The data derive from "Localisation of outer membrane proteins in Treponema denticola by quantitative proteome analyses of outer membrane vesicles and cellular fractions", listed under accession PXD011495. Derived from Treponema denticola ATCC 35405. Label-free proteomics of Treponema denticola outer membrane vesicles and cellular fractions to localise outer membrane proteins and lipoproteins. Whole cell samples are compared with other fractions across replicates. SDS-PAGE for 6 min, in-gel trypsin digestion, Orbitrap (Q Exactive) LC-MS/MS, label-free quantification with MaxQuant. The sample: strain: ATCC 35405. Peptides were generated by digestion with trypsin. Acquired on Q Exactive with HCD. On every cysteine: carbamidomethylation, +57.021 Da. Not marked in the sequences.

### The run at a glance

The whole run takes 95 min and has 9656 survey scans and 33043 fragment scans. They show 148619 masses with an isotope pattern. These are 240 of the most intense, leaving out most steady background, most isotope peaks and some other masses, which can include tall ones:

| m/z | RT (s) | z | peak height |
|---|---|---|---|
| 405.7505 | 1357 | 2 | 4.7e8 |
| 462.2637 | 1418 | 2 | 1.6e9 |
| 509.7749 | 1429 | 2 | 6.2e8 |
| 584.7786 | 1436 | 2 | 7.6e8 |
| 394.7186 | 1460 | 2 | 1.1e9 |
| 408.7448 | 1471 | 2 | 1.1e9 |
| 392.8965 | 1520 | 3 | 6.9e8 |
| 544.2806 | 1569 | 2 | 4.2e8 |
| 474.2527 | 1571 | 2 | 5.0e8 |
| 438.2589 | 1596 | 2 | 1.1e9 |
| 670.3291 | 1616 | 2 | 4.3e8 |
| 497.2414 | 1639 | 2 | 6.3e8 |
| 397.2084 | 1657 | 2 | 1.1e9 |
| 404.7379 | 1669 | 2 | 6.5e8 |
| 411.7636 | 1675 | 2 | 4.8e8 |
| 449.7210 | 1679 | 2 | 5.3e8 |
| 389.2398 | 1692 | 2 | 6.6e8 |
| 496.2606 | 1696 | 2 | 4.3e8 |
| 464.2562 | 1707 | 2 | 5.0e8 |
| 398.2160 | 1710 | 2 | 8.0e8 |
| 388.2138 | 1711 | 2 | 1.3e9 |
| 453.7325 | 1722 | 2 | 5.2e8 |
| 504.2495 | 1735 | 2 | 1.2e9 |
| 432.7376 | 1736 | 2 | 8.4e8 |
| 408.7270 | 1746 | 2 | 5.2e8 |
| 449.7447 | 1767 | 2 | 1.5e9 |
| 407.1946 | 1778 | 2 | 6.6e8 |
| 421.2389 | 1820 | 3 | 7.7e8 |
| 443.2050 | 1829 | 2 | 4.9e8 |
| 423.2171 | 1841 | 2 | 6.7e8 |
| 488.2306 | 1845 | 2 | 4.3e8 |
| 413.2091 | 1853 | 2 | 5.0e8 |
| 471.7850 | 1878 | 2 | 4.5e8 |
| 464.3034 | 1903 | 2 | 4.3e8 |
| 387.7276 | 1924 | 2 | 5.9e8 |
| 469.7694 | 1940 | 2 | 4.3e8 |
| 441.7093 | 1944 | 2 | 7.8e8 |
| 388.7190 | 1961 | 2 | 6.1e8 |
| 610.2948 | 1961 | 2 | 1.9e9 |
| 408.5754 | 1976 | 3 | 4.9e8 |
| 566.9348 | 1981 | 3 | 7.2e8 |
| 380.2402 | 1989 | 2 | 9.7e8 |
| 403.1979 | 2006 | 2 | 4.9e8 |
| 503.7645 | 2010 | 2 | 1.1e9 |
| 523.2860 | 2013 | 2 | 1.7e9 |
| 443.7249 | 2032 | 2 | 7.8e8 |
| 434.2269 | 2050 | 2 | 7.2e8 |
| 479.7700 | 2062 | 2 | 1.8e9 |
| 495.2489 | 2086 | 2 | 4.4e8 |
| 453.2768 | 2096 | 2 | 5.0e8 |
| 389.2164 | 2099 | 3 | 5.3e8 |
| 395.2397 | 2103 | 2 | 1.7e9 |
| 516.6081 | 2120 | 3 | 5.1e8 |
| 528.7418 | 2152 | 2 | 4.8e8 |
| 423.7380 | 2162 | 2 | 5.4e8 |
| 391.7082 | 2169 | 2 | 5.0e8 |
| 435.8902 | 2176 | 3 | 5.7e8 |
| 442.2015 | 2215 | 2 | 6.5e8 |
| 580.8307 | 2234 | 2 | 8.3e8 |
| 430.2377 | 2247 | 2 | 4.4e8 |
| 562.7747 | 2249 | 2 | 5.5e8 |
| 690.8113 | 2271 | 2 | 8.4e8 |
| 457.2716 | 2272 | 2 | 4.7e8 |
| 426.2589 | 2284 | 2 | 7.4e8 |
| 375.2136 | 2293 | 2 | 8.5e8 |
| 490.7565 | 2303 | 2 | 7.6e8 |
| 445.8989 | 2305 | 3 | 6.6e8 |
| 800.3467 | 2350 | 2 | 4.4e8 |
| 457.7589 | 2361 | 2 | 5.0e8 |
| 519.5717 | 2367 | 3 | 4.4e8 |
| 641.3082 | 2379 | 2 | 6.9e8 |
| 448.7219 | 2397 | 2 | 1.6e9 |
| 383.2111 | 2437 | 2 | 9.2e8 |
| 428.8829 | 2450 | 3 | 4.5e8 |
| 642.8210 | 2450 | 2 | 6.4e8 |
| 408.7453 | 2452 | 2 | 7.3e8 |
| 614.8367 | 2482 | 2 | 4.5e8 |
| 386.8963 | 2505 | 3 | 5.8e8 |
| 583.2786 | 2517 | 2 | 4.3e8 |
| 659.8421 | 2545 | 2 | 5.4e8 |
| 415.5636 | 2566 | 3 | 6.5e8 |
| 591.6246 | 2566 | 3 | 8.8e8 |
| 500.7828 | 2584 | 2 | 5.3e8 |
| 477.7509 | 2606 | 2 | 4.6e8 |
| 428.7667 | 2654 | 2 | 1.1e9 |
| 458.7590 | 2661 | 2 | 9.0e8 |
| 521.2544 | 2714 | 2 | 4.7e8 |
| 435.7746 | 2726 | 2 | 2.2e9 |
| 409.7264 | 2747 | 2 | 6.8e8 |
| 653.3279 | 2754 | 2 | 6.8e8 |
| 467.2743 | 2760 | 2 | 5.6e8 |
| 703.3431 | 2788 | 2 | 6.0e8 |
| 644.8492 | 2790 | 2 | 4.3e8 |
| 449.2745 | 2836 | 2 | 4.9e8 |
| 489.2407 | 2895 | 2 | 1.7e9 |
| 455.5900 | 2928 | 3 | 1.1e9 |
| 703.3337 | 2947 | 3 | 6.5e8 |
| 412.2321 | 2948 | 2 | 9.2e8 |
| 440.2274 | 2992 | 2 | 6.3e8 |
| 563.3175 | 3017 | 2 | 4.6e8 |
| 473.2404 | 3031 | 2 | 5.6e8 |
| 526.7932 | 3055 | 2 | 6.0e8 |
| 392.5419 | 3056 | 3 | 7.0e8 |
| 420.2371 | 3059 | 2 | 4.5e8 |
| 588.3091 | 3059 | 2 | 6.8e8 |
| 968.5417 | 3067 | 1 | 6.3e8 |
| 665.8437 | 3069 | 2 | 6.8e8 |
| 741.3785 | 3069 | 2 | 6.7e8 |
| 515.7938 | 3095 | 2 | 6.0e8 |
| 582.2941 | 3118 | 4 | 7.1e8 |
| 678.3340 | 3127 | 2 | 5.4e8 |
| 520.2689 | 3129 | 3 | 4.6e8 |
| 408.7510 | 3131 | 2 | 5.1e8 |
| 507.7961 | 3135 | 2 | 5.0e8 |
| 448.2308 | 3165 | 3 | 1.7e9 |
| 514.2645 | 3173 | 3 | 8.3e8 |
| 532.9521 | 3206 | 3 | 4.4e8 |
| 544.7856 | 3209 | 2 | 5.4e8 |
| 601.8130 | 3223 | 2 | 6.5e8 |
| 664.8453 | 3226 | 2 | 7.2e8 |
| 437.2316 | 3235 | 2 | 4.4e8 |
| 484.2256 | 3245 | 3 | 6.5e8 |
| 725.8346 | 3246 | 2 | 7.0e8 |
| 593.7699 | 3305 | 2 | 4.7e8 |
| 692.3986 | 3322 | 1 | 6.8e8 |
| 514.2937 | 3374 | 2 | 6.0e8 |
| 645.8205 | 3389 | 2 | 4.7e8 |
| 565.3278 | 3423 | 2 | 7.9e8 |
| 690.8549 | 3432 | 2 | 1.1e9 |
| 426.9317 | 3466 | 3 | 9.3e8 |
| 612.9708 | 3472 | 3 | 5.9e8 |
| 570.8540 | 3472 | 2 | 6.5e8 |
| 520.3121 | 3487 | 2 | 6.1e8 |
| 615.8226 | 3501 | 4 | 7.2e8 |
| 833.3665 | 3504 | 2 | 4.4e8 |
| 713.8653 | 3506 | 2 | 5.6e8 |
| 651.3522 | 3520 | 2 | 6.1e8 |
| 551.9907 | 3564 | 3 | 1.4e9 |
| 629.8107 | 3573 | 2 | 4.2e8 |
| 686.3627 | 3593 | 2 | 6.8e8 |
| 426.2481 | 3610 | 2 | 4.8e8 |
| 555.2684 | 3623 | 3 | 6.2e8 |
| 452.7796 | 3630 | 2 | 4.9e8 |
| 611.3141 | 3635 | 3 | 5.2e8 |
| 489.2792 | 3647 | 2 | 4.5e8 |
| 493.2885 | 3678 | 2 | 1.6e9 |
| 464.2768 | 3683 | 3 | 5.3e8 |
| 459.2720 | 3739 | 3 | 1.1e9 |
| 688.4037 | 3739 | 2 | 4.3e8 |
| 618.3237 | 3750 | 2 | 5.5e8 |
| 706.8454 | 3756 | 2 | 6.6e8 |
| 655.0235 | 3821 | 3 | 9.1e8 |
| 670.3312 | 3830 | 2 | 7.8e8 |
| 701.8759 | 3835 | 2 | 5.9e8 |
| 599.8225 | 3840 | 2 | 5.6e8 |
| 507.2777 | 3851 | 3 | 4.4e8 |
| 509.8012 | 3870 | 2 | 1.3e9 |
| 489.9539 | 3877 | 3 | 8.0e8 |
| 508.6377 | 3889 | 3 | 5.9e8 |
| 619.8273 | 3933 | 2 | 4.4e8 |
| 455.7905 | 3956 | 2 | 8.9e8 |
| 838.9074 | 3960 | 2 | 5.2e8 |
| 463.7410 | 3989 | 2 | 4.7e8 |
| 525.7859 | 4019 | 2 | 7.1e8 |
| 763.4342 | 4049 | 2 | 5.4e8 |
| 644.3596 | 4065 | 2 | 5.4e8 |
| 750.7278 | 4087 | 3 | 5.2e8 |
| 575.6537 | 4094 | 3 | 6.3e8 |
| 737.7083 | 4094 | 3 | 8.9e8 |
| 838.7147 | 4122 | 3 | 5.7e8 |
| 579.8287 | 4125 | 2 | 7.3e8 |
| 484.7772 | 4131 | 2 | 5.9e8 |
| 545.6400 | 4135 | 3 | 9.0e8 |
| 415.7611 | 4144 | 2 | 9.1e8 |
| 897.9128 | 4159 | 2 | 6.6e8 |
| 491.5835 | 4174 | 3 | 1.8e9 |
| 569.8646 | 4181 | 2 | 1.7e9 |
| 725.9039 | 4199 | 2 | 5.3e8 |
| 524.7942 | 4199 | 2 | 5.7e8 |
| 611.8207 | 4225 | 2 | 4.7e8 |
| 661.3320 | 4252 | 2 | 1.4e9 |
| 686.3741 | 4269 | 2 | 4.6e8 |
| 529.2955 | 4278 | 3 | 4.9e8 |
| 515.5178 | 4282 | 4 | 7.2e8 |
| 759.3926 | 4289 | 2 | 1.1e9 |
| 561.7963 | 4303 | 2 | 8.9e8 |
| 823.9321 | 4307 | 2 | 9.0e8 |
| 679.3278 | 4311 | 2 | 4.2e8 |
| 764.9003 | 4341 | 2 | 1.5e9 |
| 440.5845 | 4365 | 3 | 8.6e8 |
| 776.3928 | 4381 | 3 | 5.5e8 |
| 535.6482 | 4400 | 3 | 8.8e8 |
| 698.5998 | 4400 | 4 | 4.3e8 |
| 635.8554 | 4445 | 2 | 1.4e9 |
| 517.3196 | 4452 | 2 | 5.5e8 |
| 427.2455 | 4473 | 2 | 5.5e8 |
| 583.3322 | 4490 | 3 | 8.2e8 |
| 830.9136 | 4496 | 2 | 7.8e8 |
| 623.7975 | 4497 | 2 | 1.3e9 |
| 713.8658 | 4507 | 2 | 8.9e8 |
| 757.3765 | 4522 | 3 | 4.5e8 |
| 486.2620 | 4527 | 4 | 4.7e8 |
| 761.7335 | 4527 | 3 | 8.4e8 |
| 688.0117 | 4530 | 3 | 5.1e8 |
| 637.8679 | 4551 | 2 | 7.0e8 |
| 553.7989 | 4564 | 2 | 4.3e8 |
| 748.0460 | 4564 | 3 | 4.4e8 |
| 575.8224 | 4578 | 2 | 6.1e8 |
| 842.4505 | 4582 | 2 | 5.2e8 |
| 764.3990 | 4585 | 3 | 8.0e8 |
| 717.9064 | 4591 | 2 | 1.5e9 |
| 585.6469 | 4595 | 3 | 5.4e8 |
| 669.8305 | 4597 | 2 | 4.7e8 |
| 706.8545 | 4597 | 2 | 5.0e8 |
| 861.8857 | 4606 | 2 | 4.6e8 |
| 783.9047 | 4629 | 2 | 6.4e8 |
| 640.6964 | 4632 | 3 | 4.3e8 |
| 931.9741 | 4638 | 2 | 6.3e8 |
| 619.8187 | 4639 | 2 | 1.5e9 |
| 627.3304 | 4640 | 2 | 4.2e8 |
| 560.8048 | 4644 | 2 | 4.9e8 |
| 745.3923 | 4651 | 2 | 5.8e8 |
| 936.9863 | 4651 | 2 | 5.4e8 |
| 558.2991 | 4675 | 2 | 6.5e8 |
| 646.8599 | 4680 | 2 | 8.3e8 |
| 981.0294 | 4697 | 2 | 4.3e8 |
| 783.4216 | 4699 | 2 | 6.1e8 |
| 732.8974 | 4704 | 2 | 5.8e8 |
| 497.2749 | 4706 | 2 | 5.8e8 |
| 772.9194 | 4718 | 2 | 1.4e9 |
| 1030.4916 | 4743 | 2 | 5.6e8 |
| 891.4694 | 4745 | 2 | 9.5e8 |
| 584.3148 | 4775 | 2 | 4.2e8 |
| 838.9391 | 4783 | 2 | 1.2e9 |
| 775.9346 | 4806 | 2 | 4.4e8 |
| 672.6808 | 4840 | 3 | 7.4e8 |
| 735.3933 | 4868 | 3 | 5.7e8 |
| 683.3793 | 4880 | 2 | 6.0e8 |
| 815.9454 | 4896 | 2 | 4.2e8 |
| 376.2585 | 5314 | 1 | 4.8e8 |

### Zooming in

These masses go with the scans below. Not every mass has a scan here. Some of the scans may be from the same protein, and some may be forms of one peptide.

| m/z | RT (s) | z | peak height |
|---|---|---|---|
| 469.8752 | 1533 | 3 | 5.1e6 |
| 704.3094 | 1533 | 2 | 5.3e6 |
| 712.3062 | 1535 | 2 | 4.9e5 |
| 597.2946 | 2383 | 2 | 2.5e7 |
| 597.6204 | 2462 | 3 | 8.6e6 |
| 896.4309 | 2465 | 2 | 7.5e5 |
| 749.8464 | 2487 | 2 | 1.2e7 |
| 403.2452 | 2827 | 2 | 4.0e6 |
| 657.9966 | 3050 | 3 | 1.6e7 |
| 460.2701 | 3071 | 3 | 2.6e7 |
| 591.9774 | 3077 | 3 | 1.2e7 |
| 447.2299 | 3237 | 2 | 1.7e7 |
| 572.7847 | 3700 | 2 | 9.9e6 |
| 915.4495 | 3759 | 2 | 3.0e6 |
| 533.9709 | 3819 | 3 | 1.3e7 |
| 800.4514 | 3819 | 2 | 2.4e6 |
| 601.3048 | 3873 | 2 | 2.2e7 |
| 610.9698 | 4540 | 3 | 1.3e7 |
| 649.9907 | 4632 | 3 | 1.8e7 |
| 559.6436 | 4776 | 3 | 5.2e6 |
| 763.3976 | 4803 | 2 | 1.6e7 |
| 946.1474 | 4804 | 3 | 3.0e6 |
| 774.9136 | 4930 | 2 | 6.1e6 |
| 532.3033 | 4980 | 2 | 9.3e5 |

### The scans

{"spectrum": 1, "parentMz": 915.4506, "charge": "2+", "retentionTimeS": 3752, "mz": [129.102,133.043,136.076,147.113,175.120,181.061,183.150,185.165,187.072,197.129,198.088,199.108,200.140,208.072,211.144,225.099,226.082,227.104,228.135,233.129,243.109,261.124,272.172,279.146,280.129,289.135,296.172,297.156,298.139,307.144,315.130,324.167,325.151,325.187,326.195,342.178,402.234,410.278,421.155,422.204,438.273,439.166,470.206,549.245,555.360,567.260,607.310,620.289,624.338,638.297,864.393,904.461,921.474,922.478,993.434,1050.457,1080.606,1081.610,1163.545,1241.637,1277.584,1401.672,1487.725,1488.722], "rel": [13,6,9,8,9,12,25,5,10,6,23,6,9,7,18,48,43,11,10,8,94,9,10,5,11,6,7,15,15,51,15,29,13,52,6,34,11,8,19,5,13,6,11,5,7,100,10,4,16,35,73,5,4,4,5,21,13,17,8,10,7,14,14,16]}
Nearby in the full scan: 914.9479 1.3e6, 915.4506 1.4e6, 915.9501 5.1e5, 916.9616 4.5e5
Peak annotations: 147.113 -> y1 +K, 307.144 -> y2 +C, 470.206 -> y3 +Y, 567.260 -> y4 +P, 638.297 -> y5 +A, 864.393 -> y7 +PE, 993.434 -> y8 +E, 1050.457 -> y9 +G, 1163.545 -> y10 +L, 1277.584 -> y11 +N, 1487.725 -> y13 +PL, 243.109 -> b2 +QN, 342.178 -> b3 +V, 129.102 -> y1-H2O, 289.135 -> y2-H2O, 225.099 -> b2-H2O, 226.082 -> b2-NH3, 324.167 -> b3-H2O, 325.151 -> b3-NH3, 422.204 -> b4-NH3, 183.150 -> int(PL-CO), 187.072 -> int(GE), 197.129 -> int(VP), 199.108 -> int(EP-CO), 200.140 -> int(LN-CO), 211.144 -> int(PL), 227.104 -> int(EP), 228.135 -> int(LN), 233.129 -> int(PY-CO), 261.124 -> int(PY), 280.129 -> int(PEA-H2O), 298.139 -> int(PEA), 325.187 -> int(PLN), 421.155 -> int(PYC), 438.273 -> int(PLNL), 624.338 -> int(PLNLGE), 133.043 -> immonium C(cam), 136.076 -> immonium Y, 1488.722 -> y13 isotope
Leading candidate: QNVPLNLGEPEAPYCK as its M+1 isotope 0.99
From: Zinc carboxypeptidase family protein (TDE_0399, Q73QP4)

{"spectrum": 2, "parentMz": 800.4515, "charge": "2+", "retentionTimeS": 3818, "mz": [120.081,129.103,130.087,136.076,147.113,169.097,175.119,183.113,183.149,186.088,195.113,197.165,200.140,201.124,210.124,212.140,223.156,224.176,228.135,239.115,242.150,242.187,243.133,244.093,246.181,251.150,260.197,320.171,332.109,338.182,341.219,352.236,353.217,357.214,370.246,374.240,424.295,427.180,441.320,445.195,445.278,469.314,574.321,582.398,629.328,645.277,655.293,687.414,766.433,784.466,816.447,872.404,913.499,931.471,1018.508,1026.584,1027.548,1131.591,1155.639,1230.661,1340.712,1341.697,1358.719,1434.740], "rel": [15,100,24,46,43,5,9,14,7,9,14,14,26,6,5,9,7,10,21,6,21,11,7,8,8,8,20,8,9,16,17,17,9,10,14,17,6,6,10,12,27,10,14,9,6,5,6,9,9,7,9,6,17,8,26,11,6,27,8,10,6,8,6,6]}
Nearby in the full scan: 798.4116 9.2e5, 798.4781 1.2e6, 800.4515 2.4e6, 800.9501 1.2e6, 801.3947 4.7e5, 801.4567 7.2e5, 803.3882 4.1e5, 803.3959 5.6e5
Peak annotations: 147.113 -> y1 +K, 260.197 -> y2 +I, 374.240 -> y3 +N, 445.278 -> y4 +A, 574.321 -> y5 +E, 816.447 -> y7 +EL, 931.471 -> y8 +D, 1018.508 -> y9 +S, 1131.591 -> y10 +L, 1230.661 -> y11 +V, 1358.719 -> y12 +Q, 242.187 -> b2 +KL, 370.246 -> b3 +Q, 469.314 -> b4 +V, 582.398 -> b5 +L, 913.499 -> b8 +SDE, 1026.584 -> b9 +L, 1340.712 -> b12 +EAN, 129.103 -> y1-H2O, 130.087 -> y1-NH3, 357.214 -> y3-NH3, 1341.697 -> y12-NH3, 224.176 -> b2-H2O, 352.236 -> b3-H2O, 353.217 -> b3-NH3, 441.320 -> a4, 183.113 -> int(LS-H2O), 186.088 -> int(AN), 200.140 -> int(QV-CO), 201.124 -> int(LS), 228.135 -> int(QV), 242.150 -> int(LQ), 243.133 -> int(EL), 332.109 -> int(SDE), 341.219 -> int(LQV), 445.195 -> int(LSDE)
Leading candidate: KLQVLSDELEANIK 0.99
From: Zinc carboxypeptidase family protein (TDE_0399, Q73QP4)

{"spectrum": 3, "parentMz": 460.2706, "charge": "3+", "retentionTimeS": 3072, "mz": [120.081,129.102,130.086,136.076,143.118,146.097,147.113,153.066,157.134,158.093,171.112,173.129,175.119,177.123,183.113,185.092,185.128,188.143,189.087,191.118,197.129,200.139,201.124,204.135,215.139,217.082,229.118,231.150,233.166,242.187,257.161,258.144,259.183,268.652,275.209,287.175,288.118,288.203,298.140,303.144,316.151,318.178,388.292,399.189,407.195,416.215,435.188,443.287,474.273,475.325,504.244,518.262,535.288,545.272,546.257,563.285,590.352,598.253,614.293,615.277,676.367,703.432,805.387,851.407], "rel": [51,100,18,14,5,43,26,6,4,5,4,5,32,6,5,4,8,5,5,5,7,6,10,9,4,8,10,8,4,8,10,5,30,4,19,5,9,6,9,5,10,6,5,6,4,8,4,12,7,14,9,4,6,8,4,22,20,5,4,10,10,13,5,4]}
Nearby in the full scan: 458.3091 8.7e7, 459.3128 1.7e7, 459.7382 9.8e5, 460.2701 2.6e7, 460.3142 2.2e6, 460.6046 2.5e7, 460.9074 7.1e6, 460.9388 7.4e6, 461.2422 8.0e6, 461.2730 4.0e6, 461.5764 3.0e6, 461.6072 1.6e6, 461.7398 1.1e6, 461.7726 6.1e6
Peak annotations: 147.113 -> y1 +K, 275.209 -> y2 +K, 388.292 -> y3 +L, 475.325 -> y4 +S, 590.352 -> y5 +D, 703.432 -> y6 +L, 416.215 -> b4, 563.285 -> b5 +F, 676.367 -> b6 +I, 129.102 -> y1-H2O, 130.086 -> y1-NH3, 399.189 -> b4-NH3, 545.272 -> b5-H2O, 546.257 -> b5-NH3, 188.143 -> a2, 535.288 -> a5, 288.118 -> int(SEA), 298.140 -> int(LDS-H2O), 316.151 -> int(LDS), 435.188 -> int(SEAF), 120.081 -> immonium F
Leading candidate: KSEAFILDSLKK 0.99
From: Zinc carboxypeptidase family protein (TDE_0399, Q73QP4)

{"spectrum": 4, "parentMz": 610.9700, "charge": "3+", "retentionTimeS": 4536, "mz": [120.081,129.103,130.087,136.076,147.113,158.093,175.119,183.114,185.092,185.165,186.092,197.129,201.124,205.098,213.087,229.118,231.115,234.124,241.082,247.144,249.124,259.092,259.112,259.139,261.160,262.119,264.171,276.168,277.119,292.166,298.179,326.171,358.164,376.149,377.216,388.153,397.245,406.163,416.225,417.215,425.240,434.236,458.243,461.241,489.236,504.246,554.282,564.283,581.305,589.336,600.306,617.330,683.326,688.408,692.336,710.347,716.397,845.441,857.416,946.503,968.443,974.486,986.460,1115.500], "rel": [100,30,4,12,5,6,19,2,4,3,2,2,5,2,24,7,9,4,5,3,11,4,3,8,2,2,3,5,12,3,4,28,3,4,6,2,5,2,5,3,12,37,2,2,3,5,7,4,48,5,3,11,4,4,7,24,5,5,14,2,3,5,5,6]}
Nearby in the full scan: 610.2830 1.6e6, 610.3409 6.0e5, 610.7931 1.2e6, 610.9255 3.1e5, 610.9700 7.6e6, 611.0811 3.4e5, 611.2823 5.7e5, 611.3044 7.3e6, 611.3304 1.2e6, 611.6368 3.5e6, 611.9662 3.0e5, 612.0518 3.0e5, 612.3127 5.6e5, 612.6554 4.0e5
Peak annotations: 175.119 -> y1 +R, 276.168 -> y2 +T, 377.216 -> y3 +T, 434.236 -> y4 +G, 581.305 -> y5 +F, 710.347 -> y6 +E, 857.416 -> y7 +F, 986.460 -> y8 +E, 1115.500 -> y9 +E, 292.166 -> b2 +KY, 504.246 -> b4 +PD, 617.330 -> b5 +I, 716.397 -> b6 +V, 845.441 -> b7 +E, 974.486 -> b8 +E, 158.093 -> y1-NH3, 259.139 -> y2-NH3, 416.225 -> y4-H2O, 417.215 -> y4-NH3, 564.283 -> y5-NH3, 692.336 -> y6-H2O, 968.443 -> y8-H2O, 600.306 -> b5-NH3, 264.171 -> a2, 589.336 -> a5, 688.408 -> a6, 185.092 -> int(PD-CO), 201.124 -> int(DI-CO), 205.098 -> int(FG), 213.087 -> int(PD), 229.118 -> int(DI), 241.082 -> int(EE-H2O), 249.124 -> int(EF-CO), 259.092 -> int(EE), 277.119 -> int(EF), 326.171 -> int(PDI), 358.164 -> int(VEE), 376.149 -> int(YPD), 388.153 -> int(EEF-H2O), 406.163 -> int(EEF), 425.240 -> int(PDIV), 489.236 -> int(YPDI), 554.282 -> int(PDIVE), 683.326 -> int(PDIVEE), 120.081 -> immonium F, 136.076 -> immonium Y
Leading candidate: KYPDIVEEFEFGTTR 0.99
From: Zinc carboxypeptidase family protein (TDE_0399, Q73QP4)

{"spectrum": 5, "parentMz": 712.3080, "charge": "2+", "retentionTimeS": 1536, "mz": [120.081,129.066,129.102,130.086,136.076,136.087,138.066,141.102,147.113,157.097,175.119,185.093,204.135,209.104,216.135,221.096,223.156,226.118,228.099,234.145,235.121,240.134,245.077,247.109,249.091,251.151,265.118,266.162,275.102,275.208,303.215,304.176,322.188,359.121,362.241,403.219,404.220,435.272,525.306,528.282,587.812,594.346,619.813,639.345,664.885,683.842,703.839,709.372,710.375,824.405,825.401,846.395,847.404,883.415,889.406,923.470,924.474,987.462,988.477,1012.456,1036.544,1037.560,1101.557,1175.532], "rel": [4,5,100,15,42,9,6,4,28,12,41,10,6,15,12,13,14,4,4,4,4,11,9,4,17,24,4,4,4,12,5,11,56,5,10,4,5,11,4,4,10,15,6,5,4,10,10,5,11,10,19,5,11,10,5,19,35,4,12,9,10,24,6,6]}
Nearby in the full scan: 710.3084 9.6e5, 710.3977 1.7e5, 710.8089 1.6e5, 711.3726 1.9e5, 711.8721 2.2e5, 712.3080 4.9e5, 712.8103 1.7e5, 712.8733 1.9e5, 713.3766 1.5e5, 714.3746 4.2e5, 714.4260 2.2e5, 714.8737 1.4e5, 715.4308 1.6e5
Peak annotations: 147.113 -> y1 +K, 275.208 -> y2 +K, 362.241 -> y3 +S, 525.306 -> y4 +Y, 639.345 -> y5 +N, 883.415 -> y7 +DE, 1012.456 -> y8 +E, 1175.532 -> y9 +Y, 249.091 -> b2 +M[+15.9949]T, 129.102 -> y1-H2O, 130.086 -> y1-NH3, 185.093 -> b2-CH4SO, 221.096 -> a2, 359.121 -> int(DEN), 136.076 -> immonium Y
Leading candidate: M[+15.9949]TYEDENYSKK 0.99
From: Zinc carboxypeptidase family protein (TDE_0399, Q73QP4)

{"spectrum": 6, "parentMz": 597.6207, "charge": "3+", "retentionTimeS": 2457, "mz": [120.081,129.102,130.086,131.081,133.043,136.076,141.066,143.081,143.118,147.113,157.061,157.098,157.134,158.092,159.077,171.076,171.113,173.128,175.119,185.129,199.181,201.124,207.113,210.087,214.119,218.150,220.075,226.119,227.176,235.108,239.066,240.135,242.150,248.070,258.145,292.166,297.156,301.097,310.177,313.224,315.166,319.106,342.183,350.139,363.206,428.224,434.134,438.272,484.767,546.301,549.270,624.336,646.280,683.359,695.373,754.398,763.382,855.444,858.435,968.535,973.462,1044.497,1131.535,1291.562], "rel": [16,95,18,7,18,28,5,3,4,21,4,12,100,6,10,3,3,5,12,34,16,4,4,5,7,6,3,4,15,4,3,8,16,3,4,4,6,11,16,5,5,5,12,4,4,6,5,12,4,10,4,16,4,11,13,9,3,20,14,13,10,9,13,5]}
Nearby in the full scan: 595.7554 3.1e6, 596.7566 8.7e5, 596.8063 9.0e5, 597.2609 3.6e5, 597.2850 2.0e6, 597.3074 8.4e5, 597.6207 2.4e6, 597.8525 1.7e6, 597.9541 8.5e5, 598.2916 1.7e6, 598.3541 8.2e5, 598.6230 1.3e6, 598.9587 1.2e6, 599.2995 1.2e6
Peak annotations: 147.113 -> y1 +K, 310.177 -> y2 +Y, 438.272 -> y3 +K, 624.336 -> y5 +GE, 695.373 -> y6 +A, 858.435 -> y7 +Y, 973.462 -> y8 +D, 1044.497 -> y9 +A, 1131.535 -> y10 +S, 1291.562 -> y11 +C, 646.280 -> y11 2+, 185.129 -> b2 +AI, 242.150 -> b3 +G, 129.102 -> y1-H2O, 130.086 -> y1-NH3, 292.166 -> y2-H2O, 157.134 -> a2, 131.081 -> int(GT-CO), 141.066 -> int(GT-H2O), 143.118 -> int(IG-CO), 157.098 -> int(GV), 159.077 -> int(GT), 171.113 -> int(IG), 207.113 -> int(YA-CO), 214.119 -> int(GVG), 220.075 -> int(CS-CO), 235.108 -> int(YA), 240.135 -> int(EK-H2O), 248.070 -> int(CS), 258.145 -> int(EK), 297.156 -> int(GEK-H2O), 301.097 -> int(GTC-H2O), 315.166 -> int(GEK), 319.106 -> int(GTC), 434.134 -> int(CSAD), 133.043 -> immonium C(cam), 136.076 -> immonium Y
Leading candidate: AIGVGTCSADYAGEKYK as its M+1 isotope 0.99
From: Zinc carboxypeptidase family protein (TDE_0399, Q73QP4)

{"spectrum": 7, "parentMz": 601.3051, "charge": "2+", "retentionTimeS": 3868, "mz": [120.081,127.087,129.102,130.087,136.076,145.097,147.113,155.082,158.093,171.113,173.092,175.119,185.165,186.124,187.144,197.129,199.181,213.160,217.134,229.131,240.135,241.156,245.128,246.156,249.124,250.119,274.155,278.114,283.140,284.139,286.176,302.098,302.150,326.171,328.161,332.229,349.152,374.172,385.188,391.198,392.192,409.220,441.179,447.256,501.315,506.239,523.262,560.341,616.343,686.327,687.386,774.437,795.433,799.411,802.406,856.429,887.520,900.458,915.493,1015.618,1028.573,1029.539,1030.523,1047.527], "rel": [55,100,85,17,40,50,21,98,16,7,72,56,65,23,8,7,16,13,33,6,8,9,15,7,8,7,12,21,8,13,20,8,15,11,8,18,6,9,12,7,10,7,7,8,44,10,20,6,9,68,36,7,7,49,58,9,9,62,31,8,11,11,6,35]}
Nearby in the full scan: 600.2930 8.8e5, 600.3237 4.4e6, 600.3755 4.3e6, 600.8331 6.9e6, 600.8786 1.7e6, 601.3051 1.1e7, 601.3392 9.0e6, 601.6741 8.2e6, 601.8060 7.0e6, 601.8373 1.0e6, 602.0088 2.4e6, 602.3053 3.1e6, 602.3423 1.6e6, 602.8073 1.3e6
Peak annotations: 175.119 -> y1 +R, 246.156 -> y2 +A, 409.220 -> y3 +Y, 523.262 -> y4 +N, 686.327 -> y5 +Y, 799.411 -> y6 +L, 900.458 -> y7 +T, 1047.527 -> y8 +F, 155.082 -> b2 +GP, 302.150 -> b3 +F, 158.093 -> y1-NH3, 229.131 -> y2-NH3, 392.192 -> y3-NH3, 506.239 -> y4-NH3, 284.139 -> b3-H2O, 385.188 -> b4-H2O, 127.087 -> a2, 274.155 -> a3, 217.134 -> int(PF-CO), 245.128 -> int(PF), 249.124 -> int(FT), 250.119 -> int(YN-CO), 278.114 -> int(YN), 349.152 -> int(NYA), 391.198 -> int(LYN), 441.179 -> int(YNY), 120.081 -> immonium F, 136.076 -> immonium Y
Leading candidate: GPFTLYNYAR 0.99
From: Zinc carboxypeptidase family protein (TDE_0399, Q73QP4)
Probably mixed in: VIGSGPFEKLDVLDGKK (3+), giving 147.113 -> y1, 213.160 -> b2, 332.229 -> y3, 447.256 -> y4, 560.341 -> y5, 774.437 -> y7, 887.520 -> y8, 915.493 -> b9, 1015.618 -> y9, 1028.573 -> b10

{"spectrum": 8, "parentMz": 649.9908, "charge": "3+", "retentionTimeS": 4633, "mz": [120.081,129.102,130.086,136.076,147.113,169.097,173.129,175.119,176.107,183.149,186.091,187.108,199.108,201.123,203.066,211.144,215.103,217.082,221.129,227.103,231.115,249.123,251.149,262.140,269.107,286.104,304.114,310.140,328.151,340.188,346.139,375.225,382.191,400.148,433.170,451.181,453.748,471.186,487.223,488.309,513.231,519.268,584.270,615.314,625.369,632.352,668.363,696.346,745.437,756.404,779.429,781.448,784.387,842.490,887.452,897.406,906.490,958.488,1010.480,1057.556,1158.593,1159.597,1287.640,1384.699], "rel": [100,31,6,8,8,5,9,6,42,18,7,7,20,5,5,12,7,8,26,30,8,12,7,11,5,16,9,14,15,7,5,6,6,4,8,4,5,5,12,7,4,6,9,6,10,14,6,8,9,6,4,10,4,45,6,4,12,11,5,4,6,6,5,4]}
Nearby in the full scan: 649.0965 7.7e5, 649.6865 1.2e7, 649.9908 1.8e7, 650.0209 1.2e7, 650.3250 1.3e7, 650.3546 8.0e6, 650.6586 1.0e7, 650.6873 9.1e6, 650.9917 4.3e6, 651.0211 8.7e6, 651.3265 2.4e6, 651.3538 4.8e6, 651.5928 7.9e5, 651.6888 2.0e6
Peak annotations: 147.113 -> y1 +K, 262.140 -> y2 +D, 375.225 -> y3 +I, 488.309 -> y4 +L, 625.369 -> y5 +H, 756.404 -> y6 +M, 887.452 -> y7 +M, 958.488 -> y8 +A, 1057.556 -> y9 +V, 1158.593 -> y10 +T, 1287.640 -> y11 +E, 1384.699 -> y12 +P, 249.123 -> b2 +FT, 451.181 -> b4 +DS, 129.102 -> y1-H2O, 130.086 -> y1-NH3, 231.115 -> b2-H2O, 346.139 -> b3-H2O, 433.170 -> b4-H2O, 221.129 -> a2, 286.104 -> int(TDS-H2O), 304.114 -> int(TDS), 310.140 -> int(PET-H2O), 328.151 -> int(PET), 340.188 -> int(IPE), 382.191 -> int(MHL), 400.148 -> int(MMH), 471.186 -> int(AMMH), 513.231 -> int(MMHL), 120.081 -> immonium F, 1159.597 -> y10 isotope
Leading candidate: FTDSIPETVAMMHLIDK 0.99
From: Zinc carboxypeptidase family protein (TDE_0399, Q73QP4)
Probably mixed in: VDVKPEIM[+15.9949]IPLIM[+15.9949]NFR (3+), giving 175.119 -> y1, 215.103 -> b2, 668.363 -> b6, 696.346 -> y5, 781.448 -> b7, 906.490 -> y7

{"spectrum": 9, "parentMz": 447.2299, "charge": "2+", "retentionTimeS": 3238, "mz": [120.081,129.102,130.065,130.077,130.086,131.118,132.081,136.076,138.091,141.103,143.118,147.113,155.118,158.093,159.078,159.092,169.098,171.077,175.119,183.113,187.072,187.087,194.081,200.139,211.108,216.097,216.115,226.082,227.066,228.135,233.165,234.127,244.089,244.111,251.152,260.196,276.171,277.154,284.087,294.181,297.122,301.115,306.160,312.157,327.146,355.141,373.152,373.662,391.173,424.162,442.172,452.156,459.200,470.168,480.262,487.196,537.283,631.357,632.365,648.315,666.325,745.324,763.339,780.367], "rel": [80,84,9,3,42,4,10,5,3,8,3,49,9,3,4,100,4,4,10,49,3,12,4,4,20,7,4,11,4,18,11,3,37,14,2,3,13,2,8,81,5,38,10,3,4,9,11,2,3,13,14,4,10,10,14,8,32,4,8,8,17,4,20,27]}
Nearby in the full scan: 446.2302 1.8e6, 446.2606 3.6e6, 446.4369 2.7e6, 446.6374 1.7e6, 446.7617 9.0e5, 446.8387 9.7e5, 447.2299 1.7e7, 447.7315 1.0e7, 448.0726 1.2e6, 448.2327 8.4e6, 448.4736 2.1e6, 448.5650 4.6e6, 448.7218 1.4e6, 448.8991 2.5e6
Peak annotations: 147.113 -> y1 +K, 294.181 -> y2 +F, 480.262 -> y3 +W, 537.283 -> y4 +G, 666.325 -> y5 +E, 780.367 -> y6 +N, 228.135 -> b2 +LN, 129.102 -> y1-H2O, 130.086 -> y1-NH3, 276.171 -> y2-H2O, 277.154 -> y2-NH3, 648.315 -> y5-H2O, 763.339 -> y6-NH3, 211.108 -> b2-NH3, 200.139 -> a2, 159.078 -> int(EG-CO), 187.072 -> int(EG), 301.115 -> int(NEG), 355.141 -> int(EGW-H2O), 373.152 -> int(EGW), 487.196 -> int(NEGW), 120.081 -> immonium F, 159.092 -> immonium W
Leading candidate: LNEGWFK 0.99
From: Zinc carboxypeptidase family protein (TDE_0399, Q73QP4)

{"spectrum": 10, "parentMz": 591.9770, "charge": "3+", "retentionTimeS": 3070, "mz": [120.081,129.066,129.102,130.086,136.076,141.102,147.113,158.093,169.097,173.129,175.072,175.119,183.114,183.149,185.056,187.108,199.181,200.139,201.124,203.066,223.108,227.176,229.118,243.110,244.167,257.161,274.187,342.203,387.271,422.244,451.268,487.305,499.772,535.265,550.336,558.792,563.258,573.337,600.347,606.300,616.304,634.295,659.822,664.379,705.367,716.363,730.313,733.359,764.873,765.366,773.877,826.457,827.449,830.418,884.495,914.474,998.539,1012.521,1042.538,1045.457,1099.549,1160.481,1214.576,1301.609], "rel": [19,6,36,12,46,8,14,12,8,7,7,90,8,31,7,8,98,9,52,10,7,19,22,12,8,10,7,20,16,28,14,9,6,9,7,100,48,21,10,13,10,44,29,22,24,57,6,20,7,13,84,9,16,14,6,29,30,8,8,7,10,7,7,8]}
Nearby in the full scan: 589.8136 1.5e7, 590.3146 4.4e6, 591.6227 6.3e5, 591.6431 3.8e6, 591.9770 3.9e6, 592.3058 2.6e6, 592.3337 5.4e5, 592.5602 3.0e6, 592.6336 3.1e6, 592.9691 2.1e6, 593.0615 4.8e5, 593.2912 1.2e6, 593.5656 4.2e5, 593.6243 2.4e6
Peak annotations: 175.119 -> y1 +R, 274.187 -> y2 +V, 387.271 -> y3 +I, 573.337 -> y5 +GE, 422.244 -> y7 2+ +NR, 558.792 -> y10 2+ +SGE, 616.304 -> y11 2+ +D, 659.822 -> y12 2+ +S, 716.363 -> y13 2+ +L, 773.877 -> y14 2+ +D, 830.418 -> y15 2+ +I, 227.176 -> b2 +II, 342.203 -> b3 +D, 158.093 -> y1-NH3, 257.161 -> y2-NH3, 826.457 -> y7-NH3, 1012.521 -> y9-NH3, 1099.549 -> y10-NH3, 1214.576 -> y11-NH3, 1301.609 -> y12-NH3, 764.873 -> y14-H2O 2+, 765.366 -> y14-NH3 2+, 199.181 -> a2, 173.129 -> int(LS-CO), 175.072 -> int(SD-CO), 183.114 -> int(LS-H2O), 185.056 -> int(SD-H2O), 201.124 -> int(LS), 203.066 -> int(SD), 229.118 -> int(ID)
Leading candidate: IIDLSDSGENRGEIVR as its M+1 isotope 0.99
From: Zinc carboxypeptidase family protein (TDE_0399, Q73QP4)

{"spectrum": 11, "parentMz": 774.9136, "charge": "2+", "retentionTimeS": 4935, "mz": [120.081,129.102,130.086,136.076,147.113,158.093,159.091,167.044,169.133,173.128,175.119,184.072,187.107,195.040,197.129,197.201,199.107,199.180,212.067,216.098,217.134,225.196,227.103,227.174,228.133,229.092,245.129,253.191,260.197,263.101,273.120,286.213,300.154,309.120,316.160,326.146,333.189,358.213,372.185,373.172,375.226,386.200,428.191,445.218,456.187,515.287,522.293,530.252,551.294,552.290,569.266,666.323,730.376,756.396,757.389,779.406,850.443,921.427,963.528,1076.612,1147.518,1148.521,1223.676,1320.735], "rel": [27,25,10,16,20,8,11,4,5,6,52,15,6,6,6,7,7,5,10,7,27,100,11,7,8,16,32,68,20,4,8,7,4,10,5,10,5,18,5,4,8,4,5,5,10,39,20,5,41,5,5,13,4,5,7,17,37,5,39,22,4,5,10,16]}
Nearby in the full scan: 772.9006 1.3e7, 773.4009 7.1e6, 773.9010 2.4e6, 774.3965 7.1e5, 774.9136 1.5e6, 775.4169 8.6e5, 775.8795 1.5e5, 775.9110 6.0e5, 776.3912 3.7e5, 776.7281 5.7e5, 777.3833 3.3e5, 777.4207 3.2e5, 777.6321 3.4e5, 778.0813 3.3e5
Peak annotations: 175.119 -> y1 +R, 333.189 -> y3 +TG, 551.294 -> y5 +AF, 666.323 -> y6 +D, 779.406 -> y7 +L, 850.443 -> y8 +A, 963.528 -> y9 +L, 1076.612 -> y10 +L, 1223.676 -> y11 +F, 1320.735 -> y12 +P, 229.092 -> b2 +NN, 326.146 -> b3 +P, 158.093 -> y1-NH3, 316.160 -> y3-NH3, 212.067 -> b2-NH3, 309.120 -> b3-NH3, 456.187 -> b4-NH3, 300.154 -> int(ALD), 358.213 -> int(PFL), 120.081 -> immonium F
Leading candidate: NNPFLLALDAFTGR 0.99
From: Zinc carboxypeptidase family protein (TDE_0399, Q73QP4)

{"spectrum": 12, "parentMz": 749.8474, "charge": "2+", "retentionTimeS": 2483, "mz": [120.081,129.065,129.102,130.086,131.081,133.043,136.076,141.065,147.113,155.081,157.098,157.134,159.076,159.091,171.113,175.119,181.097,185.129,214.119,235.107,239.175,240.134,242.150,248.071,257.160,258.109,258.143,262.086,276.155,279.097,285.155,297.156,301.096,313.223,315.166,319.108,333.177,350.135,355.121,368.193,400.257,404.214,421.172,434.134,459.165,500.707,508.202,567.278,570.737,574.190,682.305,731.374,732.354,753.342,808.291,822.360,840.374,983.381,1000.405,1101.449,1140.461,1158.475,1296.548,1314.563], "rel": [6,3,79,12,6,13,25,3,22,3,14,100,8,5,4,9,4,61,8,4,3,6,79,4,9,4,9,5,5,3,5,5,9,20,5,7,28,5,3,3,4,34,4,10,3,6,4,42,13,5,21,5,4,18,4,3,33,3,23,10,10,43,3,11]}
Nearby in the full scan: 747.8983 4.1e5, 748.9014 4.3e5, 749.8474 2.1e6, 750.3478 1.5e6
Peak annotations: 147.113 -> y1 +K, 276.155 -> y2 +E, 333.177 -> y3 +G, 404.214 -> y4 +A, 567.278 -> y5 +Y, 682.305 -> y6 +D, 753.342 -> y7 +A, 840.374 -> y8 +S, 1000.405 -> y9 +C, 500.707 -> y9 2+, 1101.449 -> y10 +T, 1158.475 -> y11 +G, 1314.563 -> y13 +GV, 185.129 -> b2 +AI, 242.150 -> b3 +G, 129.102 -> y1-H2O, 130.086 -> y1-NH3, 258.143 -> y2-H2O, 315.166 -> y3-H2O, 822.360 -> y8-H2O, 983.381 -> y9-NH3, 1140.461 -> y11-H2O, 570.737 -> y11-H2O 2+, 1296.548 -> y13-H2O, 157.134 -> a2, 129.065 -> int(AG), 131.081 -> int(GT-CO), 141.065 -> int(GT-H2O), 157.098 -> int(GV), 159.076 -> int(GT), 171.113 -> int(IG), 214.119 -> int(GVG), 235.107 -> int(YA), 248.071 -> int(CS), 258.109 -> int(AGE), 262.086 -> int(TC), 279.097 -> int(DY), 301.096 -> int(GTC-H2O), 319.108 -> int(GTC), 350.135 -> int(ADY), 421.172 -> int(ADYA), 434.134 -> int(CSAD), 133.043 -> immonium C(cam), 136.076 -> immonium Y
Leading candidate: AIGVGTCSADYAGEK 0.99
From: Zinc carboxypeptidase family protein (TDE_0399, Q73QP4)

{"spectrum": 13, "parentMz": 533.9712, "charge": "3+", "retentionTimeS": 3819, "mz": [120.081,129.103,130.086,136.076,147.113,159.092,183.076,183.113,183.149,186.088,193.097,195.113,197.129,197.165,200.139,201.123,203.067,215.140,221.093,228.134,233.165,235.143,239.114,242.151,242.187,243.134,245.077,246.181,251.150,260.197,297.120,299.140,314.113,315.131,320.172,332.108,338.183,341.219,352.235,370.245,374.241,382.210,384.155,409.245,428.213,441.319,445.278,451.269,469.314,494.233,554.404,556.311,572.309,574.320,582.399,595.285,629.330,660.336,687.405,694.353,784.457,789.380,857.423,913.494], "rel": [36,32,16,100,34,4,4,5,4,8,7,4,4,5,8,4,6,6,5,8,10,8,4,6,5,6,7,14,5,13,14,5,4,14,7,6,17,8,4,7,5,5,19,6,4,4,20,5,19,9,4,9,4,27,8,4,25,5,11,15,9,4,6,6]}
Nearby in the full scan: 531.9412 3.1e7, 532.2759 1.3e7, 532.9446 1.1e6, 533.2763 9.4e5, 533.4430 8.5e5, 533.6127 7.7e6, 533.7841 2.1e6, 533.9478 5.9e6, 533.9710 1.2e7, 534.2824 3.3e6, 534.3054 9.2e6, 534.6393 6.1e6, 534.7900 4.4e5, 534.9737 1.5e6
Same neutral mass as scan 2, at another charge and at about the same time. Recurring here: scan 2's b4, b5, b8, y1, y2, y3, y4 and y5.
Peak annotations: 147.113 -> y1 +K, 260.197 -> y2 +I, 374.241 -> y3 +N, 445.278 -> y4 +A, 574.320 -> y5 +E, 687.405 -> y6 +L, 242.187 -> b2 +KL, 370.245 -> b3 +Q, 469.314 -> b4 +V, 582.399 -> b5 +L, 784.457 -> b7 +SD, 913.494 -> b8 +E, 129.103 -> y1-H2O, 130.086 -> y1-NH3, 556.311 -> y5-H2O, 352.235 -> b3-H2O, 441.319 -> a4, 554.404 -> a5, 297.120 -> int(EAN-H2O), 315.131 -> int(EAN), 332.108 -> int(SDE), 341.219 -> int(LQV), 428.213 -> int(LEAN)
Leading candidate: KLQVLSDELEANIK 0.99
From: Zinc carboxypeptidase family protein (TDE_0399, Q73QP4)
Probably mixed in: VTHLGADYLGYYVK (3+), giving 201.123 -> b2, 246.181 -> y2, 338.183 -> b3, 409.245 -> y3, 451.269 -> b4, 572.309 -> y4, 629.330 -> y5, 694.353 -> b7

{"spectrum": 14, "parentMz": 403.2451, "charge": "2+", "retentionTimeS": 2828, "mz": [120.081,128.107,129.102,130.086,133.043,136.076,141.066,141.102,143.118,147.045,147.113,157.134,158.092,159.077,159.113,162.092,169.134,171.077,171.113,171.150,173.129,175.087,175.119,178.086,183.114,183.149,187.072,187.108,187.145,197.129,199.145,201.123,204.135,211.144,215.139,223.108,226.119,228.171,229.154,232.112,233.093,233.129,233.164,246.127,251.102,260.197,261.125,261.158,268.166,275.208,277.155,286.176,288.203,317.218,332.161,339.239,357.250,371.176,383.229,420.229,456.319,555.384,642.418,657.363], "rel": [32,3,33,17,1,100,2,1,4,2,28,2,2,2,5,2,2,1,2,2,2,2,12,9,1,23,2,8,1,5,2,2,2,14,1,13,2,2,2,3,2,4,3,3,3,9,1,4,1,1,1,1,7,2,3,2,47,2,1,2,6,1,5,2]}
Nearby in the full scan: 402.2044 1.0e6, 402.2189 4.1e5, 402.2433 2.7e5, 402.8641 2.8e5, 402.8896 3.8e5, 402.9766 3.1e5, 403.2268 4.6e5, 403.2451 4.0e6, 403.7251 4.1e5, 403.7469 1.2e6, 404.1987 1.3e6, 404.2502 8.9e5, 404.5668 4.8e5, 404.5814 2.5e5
Peak annotations: 147.113 -> y1 +K, 260.197 -> y2 +I, 357.250 -> y3 +P, 456.319 -> y4 +V, 555.384 -> y5 +V, 642.418 -> y6 +S, 251.102 -> b2 +YS, 129.102 -> y1-H2O, 130.086 -> y1-NH3, 339.239 -> y3-H2O, 233.093 -> b2-H2O, 332.161 -> b3-H2O, 223.108 -> a2, 159.113 -> int(SV-CO), 169.134 -> int(VP-CO), 171.150 -> int(VV-CO), 183.149 -> int(PI-CO), 187.108 -> int(SV), 197.129 -> int(VP), 199.145 -> int(VV), 211.144 -> int(PI), 268.166 -> int(SVV-H2O), 286.176 -> int(SVV), 383.229 -> int(SVVP), 136.076 -> immonium Y
Leading candidate: YSVVPIK 0.99
From: Zinc carboxypeptidase family protein (TDE_0399, Q73QP4)

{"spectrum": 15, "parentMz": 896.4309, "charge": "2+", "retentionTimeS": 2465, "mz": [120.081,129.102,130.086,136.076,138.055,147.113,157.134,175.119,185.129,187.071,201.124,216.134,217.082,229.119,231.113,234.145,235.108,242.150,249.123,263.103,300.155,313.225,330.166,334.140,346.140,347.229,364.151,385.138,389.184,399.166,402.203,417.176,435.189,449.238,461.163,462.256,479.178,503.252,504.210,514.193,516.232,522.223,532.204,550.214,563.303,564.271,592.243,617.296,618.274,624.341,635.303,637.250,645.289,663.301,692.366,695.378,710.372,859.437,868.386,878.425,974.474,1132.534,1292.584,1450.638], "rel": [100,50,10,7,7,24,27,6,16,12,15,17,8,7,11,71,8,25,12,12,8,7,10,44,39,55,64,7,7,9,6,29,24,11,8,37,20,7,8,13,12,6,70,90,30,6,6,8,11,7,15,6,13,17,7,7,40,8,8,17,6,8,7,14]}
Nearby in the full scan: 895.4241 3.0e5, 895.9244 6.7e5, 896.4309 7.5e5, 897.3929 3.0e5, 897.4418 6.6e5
Peak annotations: 147.113 -> y1 +K, 624.341 -> y5, 695.378 -> y6 +A, 185.129 -> b2 +AI, 242.150 -> b3 +G, 129.102 -> y1-H2O, 130.086 -> y1-NH3, 157.134 -> a2, 136.076 -> immonium Y
Leading candidate: AIGVGTCSADYAGEKYK as its M+2 isotope 0.55 or none of these 0.45
From: Zinc carboxypeptidase family protein (TDE_0399, Q73QP4), if the peptide is right

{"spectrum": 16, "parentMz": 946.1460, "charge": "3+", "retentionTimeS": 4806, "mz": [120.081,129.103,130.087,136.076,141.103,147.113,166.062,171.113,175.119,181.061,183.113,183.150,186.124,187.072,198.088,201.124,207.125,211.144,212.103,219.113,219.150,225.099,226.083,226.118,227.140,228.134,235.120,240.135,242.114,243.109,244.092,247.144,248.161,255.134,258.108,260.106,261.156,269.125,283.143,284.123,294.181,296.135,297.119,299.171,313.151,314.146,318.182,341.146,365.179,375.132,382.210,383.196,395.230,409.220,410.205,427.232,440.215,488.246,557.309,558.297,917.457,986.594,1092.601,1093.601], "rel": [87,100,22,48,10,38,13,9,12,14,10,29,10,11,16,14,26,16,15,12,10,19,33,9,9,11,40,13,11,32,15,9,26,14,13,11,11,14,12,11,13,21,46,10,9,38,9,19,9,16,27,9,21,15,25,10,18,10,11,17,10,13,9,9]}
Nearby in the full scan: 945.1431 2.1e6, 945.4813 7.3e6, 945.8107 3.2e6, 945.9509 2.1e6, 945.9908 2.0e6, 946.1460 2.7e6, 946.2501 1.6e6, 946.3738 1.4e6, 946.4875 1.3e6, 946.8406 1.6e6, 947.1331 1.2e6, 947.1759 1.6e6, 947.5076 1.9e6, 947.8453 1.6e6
Peak annotations: 147.113 -> y1 +K, 248.161 -> y2 +T, 395.230 -> y3 +F, 558.297 -> y4 +Y, 917.457 -> y7 +MLD, 243.109 -> b2 +QN, 314.146 -> b3 +A, 427.232 -> b4 +L, 129.103 -> y1-H2O, 130.087 -> y1-NH3, 225.099 -> b2-H2O, 226.083 -> b2-NH3, 296.135 -> b3-H2O, 297.119 -> b3-NH3, 409.220 -> b4-H2O, 410.205 -> b4-NH3, 171.113 -> int(GL), 183.150 -> int(LP-CO), 207.125 -> int(PH-CO), 211.144 -> int(LP), 212.103 -> int(PN), 219.150 -> int(VF-CO), 235.120 -> int(PH), 244.092 -> int(NE), 247.144 -> int(VF), 299.171 -> int(NAL), 318.182 -> int(FGL), 341.146 -> int(PNE), 120.081 -> immonium F, 136.076 -> immonium Y
Leading candidate: QNALVFGLPHPNEPIGTMMLDYFTK as its M+3 isotope 0.90
From: Zinc carboxypeptidase family protein (TDE_0399, Q73QP4)

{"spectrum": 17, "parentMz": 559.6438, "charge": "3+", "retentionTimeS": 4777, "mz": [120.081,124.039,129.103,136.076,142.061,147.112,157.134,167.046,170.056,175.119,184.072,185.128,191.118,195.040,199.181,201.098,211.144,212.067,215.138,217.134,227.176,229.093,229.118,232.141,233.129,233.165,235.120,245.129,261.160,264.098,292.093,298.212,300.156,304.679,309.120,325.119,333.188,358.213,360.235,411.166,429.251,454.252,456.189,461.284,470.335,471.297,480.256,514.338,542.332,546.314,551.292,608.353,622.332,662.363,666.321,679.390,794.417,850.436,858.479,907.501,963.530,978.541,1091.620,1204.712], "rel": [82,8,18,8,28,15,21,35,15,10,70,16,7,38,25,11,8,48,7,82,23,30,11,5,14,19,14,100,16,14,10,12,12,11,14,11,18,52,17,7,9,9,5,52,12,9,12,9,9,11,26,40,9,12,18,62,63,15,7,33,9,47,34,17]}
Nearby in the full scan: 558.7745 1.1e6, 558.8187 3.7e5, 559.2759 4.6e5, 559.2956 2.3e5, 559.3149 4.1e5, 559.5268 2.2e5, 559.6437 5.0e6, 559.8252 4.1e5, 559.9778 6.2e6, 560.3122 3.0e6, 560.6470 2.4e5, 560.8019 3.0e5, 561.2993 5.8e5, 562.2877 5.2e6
Against scan 11, this peptide measures about 128.10 Da heavier. The peaks in common include that scan's b2. Moved by the same mass: that scan's y3 to 461.284 (y4 here), y5 to 679.390 (y6 here), y6 to 794.417 (y7 here), y7 to 907.501 (y8 here), y8 to 978.541 (y9 here).
Peak annotations: 147.112 -> y1 +K, 360.235 -> y3 +GR, 461.284 -> y4 +T, 608.353 -> y5 +F, 304.679 -> y5 2+, 679.390 -> y6 +A, 794.417 -> y7 +D, 907.501 -> y8 +L, 454.252 -> y8 2+, 978.541 -> y9 +A, 1091.620 -> y10 +L, 546.314 -> y10 2+, 1204.712 -> y11 +L, 229.093 -> b2 +NN, 129.103 -> y1-H2O, 662.363 -> y6-NH3, 212.067 -> b2-NH3, 309.120 -> b3-NH3, 456.189 -> b4-NH3, 201.098 -> a2, 157.134 -> int(LA-CO), 185.128 -> int(LA), 199.181 -> int(LL-CO), 217.134 -> int(PF-CO), 227.176 -> int(LL), 229.118 -> int(LD), 233.165 -> int(FL-CO), 245.129 -> int(PF), 261.160 -> int(FL), 298.212 -> int(LLA), 300.156 -> int(ALD), 358.213 -> int(PFL), 471.297 -> int(PFLL), 542.332 -> int(PFLLA), 120.081 -> immonium F
Leading candidate: NNPFLLALDAFTGRK 0.99
From: Zinc carboxypeptidase family protein (TDE_0399, Q73QP4)

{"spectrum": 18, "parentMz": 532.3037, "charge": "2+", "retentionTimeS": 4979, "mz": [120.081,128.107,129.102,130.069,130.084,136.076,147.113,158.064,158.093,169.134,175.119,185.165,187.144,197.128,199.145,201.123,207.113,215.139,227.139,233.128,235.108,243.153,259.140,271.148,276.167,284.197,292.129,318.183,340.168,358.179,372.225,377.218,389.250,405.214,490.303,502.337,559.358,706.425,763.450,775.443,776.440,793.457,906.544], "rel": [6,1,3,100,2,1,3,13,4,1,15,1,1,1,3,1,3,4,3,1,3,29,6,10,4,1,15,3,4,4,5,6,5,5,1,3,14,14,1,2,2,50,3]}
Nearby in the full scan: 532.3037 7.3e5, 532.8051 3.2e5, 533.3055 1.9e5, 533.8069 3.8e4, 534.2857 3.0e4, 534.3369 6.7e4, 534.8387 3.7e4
Peak annotations: 175.119 -> y1 +R, 276.167 -> y2 +T, 389.250 -> y3 +L, 502.337 -> y4 +L, 559.358 -> y5 +G, 706.425 -> y6 +F, 793.457 -> y7 +S, 906.544 -> y8 +L, 158.064 -> b1 +[+26.0157]-M, 271.148 -> b2 +L, 358.179 -> b3 +S, 158.093 -> y1-NH3, 259.140 -> y2-NH3, 372.225 -> y3-NH3, 775.443 -> y7-H2O, 340.168 -> b3-H2O, 130.069 -> a1, 243.153 -> a2, 187.144 -> int(LT-CO), 197.128 -> int(LT-H2O), 201.123 -> int(LS), 207.113 -> int(SF-CO), 215.139 -> int(LT), 235.108 -> int(SF), 284.197 -> int(GLL), 292.129 -> int(SFG), 318.183 -> int(FGL), 405.214 -> int(LSFG), 120.081 -> immonium F
Leading candidate: [+26.0157]-MLSFGLLTR 0.90
From: Zinc carboxypeptidase family protein (TDE_0399, Q73QP4)

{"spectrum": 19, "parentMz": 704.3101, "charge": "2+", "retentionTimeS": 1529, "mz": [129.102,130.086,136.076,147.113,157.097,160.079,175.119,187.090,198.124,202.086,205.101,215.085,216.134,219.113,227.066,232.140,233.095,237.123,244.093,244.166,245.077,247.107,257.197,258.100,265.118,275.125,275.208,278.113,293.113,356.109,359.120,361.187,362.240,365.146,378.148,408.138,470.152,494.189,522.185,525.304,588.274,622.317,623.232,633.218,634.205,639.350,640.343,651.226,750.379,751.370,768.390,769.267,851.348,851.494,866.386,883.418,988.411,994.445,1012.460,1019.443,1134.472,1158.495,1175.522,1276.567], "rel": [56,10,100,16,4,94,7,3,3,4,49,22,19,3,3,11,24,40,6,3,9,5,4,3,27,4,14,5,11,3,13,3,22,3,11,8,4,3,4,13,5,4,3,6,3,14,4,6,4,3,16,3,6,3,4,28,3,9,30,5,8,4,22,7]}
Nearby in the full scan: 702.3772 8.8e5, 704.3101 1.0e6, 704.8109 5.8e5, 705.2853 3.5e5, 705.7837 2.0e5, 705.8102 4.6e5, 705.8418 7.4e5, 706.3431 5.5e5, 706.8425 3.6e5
Compared with scan 5, this peptide measures about 16.00 Da lighter. The peaks in common include that scan's y1, y2, y3, y4, y5, y7, y8 and y9. Moved by the same mass: scan 5's b2 to 233.095.
Peak annotations: 147.113 -> y1 +K, 275.208 -> y2 +K, 362.240 -> y3 +S, 525.304 -> y4 +Y, 639.350 -> y5 +N, 768.390 -> y6 +E, 883.418 -> y7 +D, 1012.460 -> y8 +E, 1175.522 -> y9 +Y, 1276.567 -> y10 +T, 233.095 -> b2 +MT, 769.267 -> b6, 129.102 -> y1-H2O, 130.086 -> y1-NH3, 257.197 -> y2-H2O, 622.317 -> y5-NH3, 750.379 -> y6-H2O, 751.370 -> y6-NH3, 866.386 -> y7-NH3, 994.445 -> y8-H2O, 1158.495 -> y9-NH3, 215.085 -> b2-H2O, 378.148 -> b3-H2O, 205.101 -> a2, 198.124 -> int(SK-H2O), 216.134 -> int(SK), 227.066 -> int(ED-H2O), 237.123 -> int(TY-CO), 244.093 -> int(EN), 245.077 -> int(ED), 247.107 -> int(TY-H2O), 265.118 -> int(TY), 278.113 -> int(NY), 293.113 -> int(YE), 359.120 -> int(DEN), 365.146 -> int(NYS), 408.138 -> int(YED), 494.189 -> int(ENYS), 522.185 -> int(DENY), 136.076 -> immonium Y
Leading candidate: MTYEDENYSKK 0.99
From: Zinc carboxypeptidase family protein (TDE_0399, Q73QP4)

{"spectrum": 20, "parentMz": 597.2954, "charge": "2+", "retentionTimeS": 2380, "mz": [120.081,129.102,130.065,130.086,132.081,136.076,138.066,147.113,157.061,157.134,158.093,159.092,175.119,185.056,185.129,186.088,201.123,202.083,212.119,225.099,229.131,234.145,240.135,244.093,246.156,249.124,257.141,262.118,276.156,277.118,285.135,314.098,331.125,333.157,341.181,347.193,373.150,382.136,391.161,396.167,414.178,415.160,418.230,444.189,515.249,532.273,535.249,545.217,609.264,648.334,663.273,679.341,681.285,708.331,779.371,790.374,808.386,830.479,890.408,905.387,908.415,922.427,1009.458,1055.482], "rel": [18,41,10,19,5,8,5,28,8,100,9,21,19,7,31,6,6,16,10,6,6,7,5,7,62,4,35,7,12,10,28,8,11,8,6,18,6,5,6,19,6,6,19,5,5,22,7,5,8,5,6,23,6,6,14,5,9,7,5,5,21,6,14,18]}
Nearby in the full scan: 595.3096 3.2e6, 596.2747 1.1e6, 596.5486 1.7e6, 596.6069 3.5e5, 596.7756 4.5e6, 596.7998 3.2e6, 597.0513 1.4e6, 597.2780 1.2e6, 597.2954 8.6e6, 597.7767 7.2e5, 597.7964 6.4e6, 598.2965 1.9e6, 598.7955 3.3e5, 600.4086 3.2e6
Peak annotations: 147.113 -> y1 +K, 276.156 -> y2 +E, 347.193 -> y3 +A, 418.230 -> y4 +A, 532.273 -> y5 +N, 679.341 -> y6 +F, 808.386 -> y7 +E, 922.427 -> y8 +N, 1009.458 -> y9 +S, 185.129 -> b2 +AL, 515.249 -> b5 +SNE, 129.102 -> y1-H2O, 130.086 -> y1-NH3, 790.374 -> y7-H2O, 157.134 -> a2, 331.125 -> int(SNE), 333.157 -> int(FNA), 373.150 -> int(NEF-H2O), 391.161 -> int(NEF), 120.081 -> immonium F
Leading candidate: ALSNEFNAAEK 0.99
From: Zinc carboxypeptidase family protein (TDE_0399, Q73QP4)

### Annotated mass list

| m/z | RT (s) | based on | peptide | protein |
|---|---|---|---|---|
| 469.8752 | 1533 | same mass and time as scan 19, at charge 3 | MTYEDENYSKK | Zinc carboxypeptidase family protein (Q73QP4) |
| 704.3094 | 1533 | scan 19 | MTYEDENYSKK | Zinc carboxypeptidase family protein (Q73QP4) |
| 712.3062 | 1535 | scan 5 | M[+15.9949]TYEDENYSKK | Zinc carboxypeptidase family protein (Q73QP4) |
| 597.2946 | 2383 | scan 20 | ALSNEFNAAEK | Zinc carboxypeptidase family protein (Q73QP4) |
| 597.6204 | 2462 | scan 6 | AIGVGTCSADYAGEKYK as its M+1 isotope | Zinc carboxypeptidase family protein (Q73QP4) |
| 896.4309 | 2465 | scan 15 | AIGVGTCSADYAGEKYK as its M+2 isotope (uncertain) | Zinc carboxypeptidase family protein (Q73QP4), if the peptide is right |
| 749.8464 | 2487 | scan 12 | AIGVGTCSADYAGEK | Zinc carboxypeptidase family protein (Q73QP4) |
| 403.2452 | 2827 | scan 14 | YSVVPIK | Zinc carboxypeptidase family protein (Q73QP4) |
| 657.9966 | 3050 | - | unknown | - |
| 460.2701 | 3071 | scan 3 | KSEAFILDSLKK | Zinc carboxypeptidase family protein (Q73QP4) |
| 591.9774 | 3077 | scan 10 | IIDLSDSGENRGEIVR as its M+1 isotope | Zinc carboxypeptidase family protein (Q73QP4) |
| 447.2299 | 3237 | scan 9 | LNEGWFK | Zinc carboxypeptidase family protein (Q73QP4) |
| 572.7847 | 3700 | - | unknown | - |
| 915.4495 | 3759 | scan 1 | QNVPLNLGEPEAPYCK as its M+1 isotope | Zinc carboxypeptidase family protein (Q73QP4) |
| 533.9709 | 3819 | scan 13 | KLQVLSDELEANIK | Zinc carboxypeptidase family protein (Q73QP4) |
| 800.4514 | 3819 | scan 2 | KLQVLSDELEANIK | Zinc carboxypeptidase family protein (Q73QP4) |
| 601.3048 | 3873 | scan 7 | GPFTLYNYAR | Zinc carboxypeptidase family protein (Q73QP4) |
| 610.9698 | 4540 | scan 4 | KYPDIVEEFEFGTTR | Zinc carboxypeptidase family protein (Q73QP4) |
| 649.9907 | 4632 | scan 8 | FTDSIPETVAMMHLIDK | Zinc carboxypeptidase family protein (Q73QP4) |
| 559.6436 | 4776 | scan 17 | NNPFLLALDAFTGRK | Zinc carboxypeptidase family protein (Q73QP4) |
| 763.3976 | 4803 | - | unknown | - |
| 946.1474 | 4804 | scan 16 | QNALVFGLPHPNEPIGTMMLDYFTK as its M+3 isotope | Zinc carboxypeptidase family protein (Q73QP4) |
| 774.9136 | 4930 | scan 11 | NNPFLLALDAFTGR | Zinc carboxypeptidase family protein (Q73QP4) |
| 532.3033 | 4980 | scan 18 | [+26.0157]-MLSFGLLTR | Zinc carboxypeptidase family protein (Q73QP4) |

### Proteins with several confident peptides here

- Scans 1, 2, 3, 4, 5, 6, 7, 8, 9, 10, 11, 12, 13, 14, 16, 17, 18, 19 and 20: 17 peptides of Zinc carboxypeptidase family protein (TDE_0399, Q73QP4). These scans cover residues 16-30, 45-69, 98-114, 138-154, 193-208, 238-254, 270-285, 293-304, 312-326, 335-345, 364-372 and 394-425 of its 445 residues. Scan 15 may belong here too.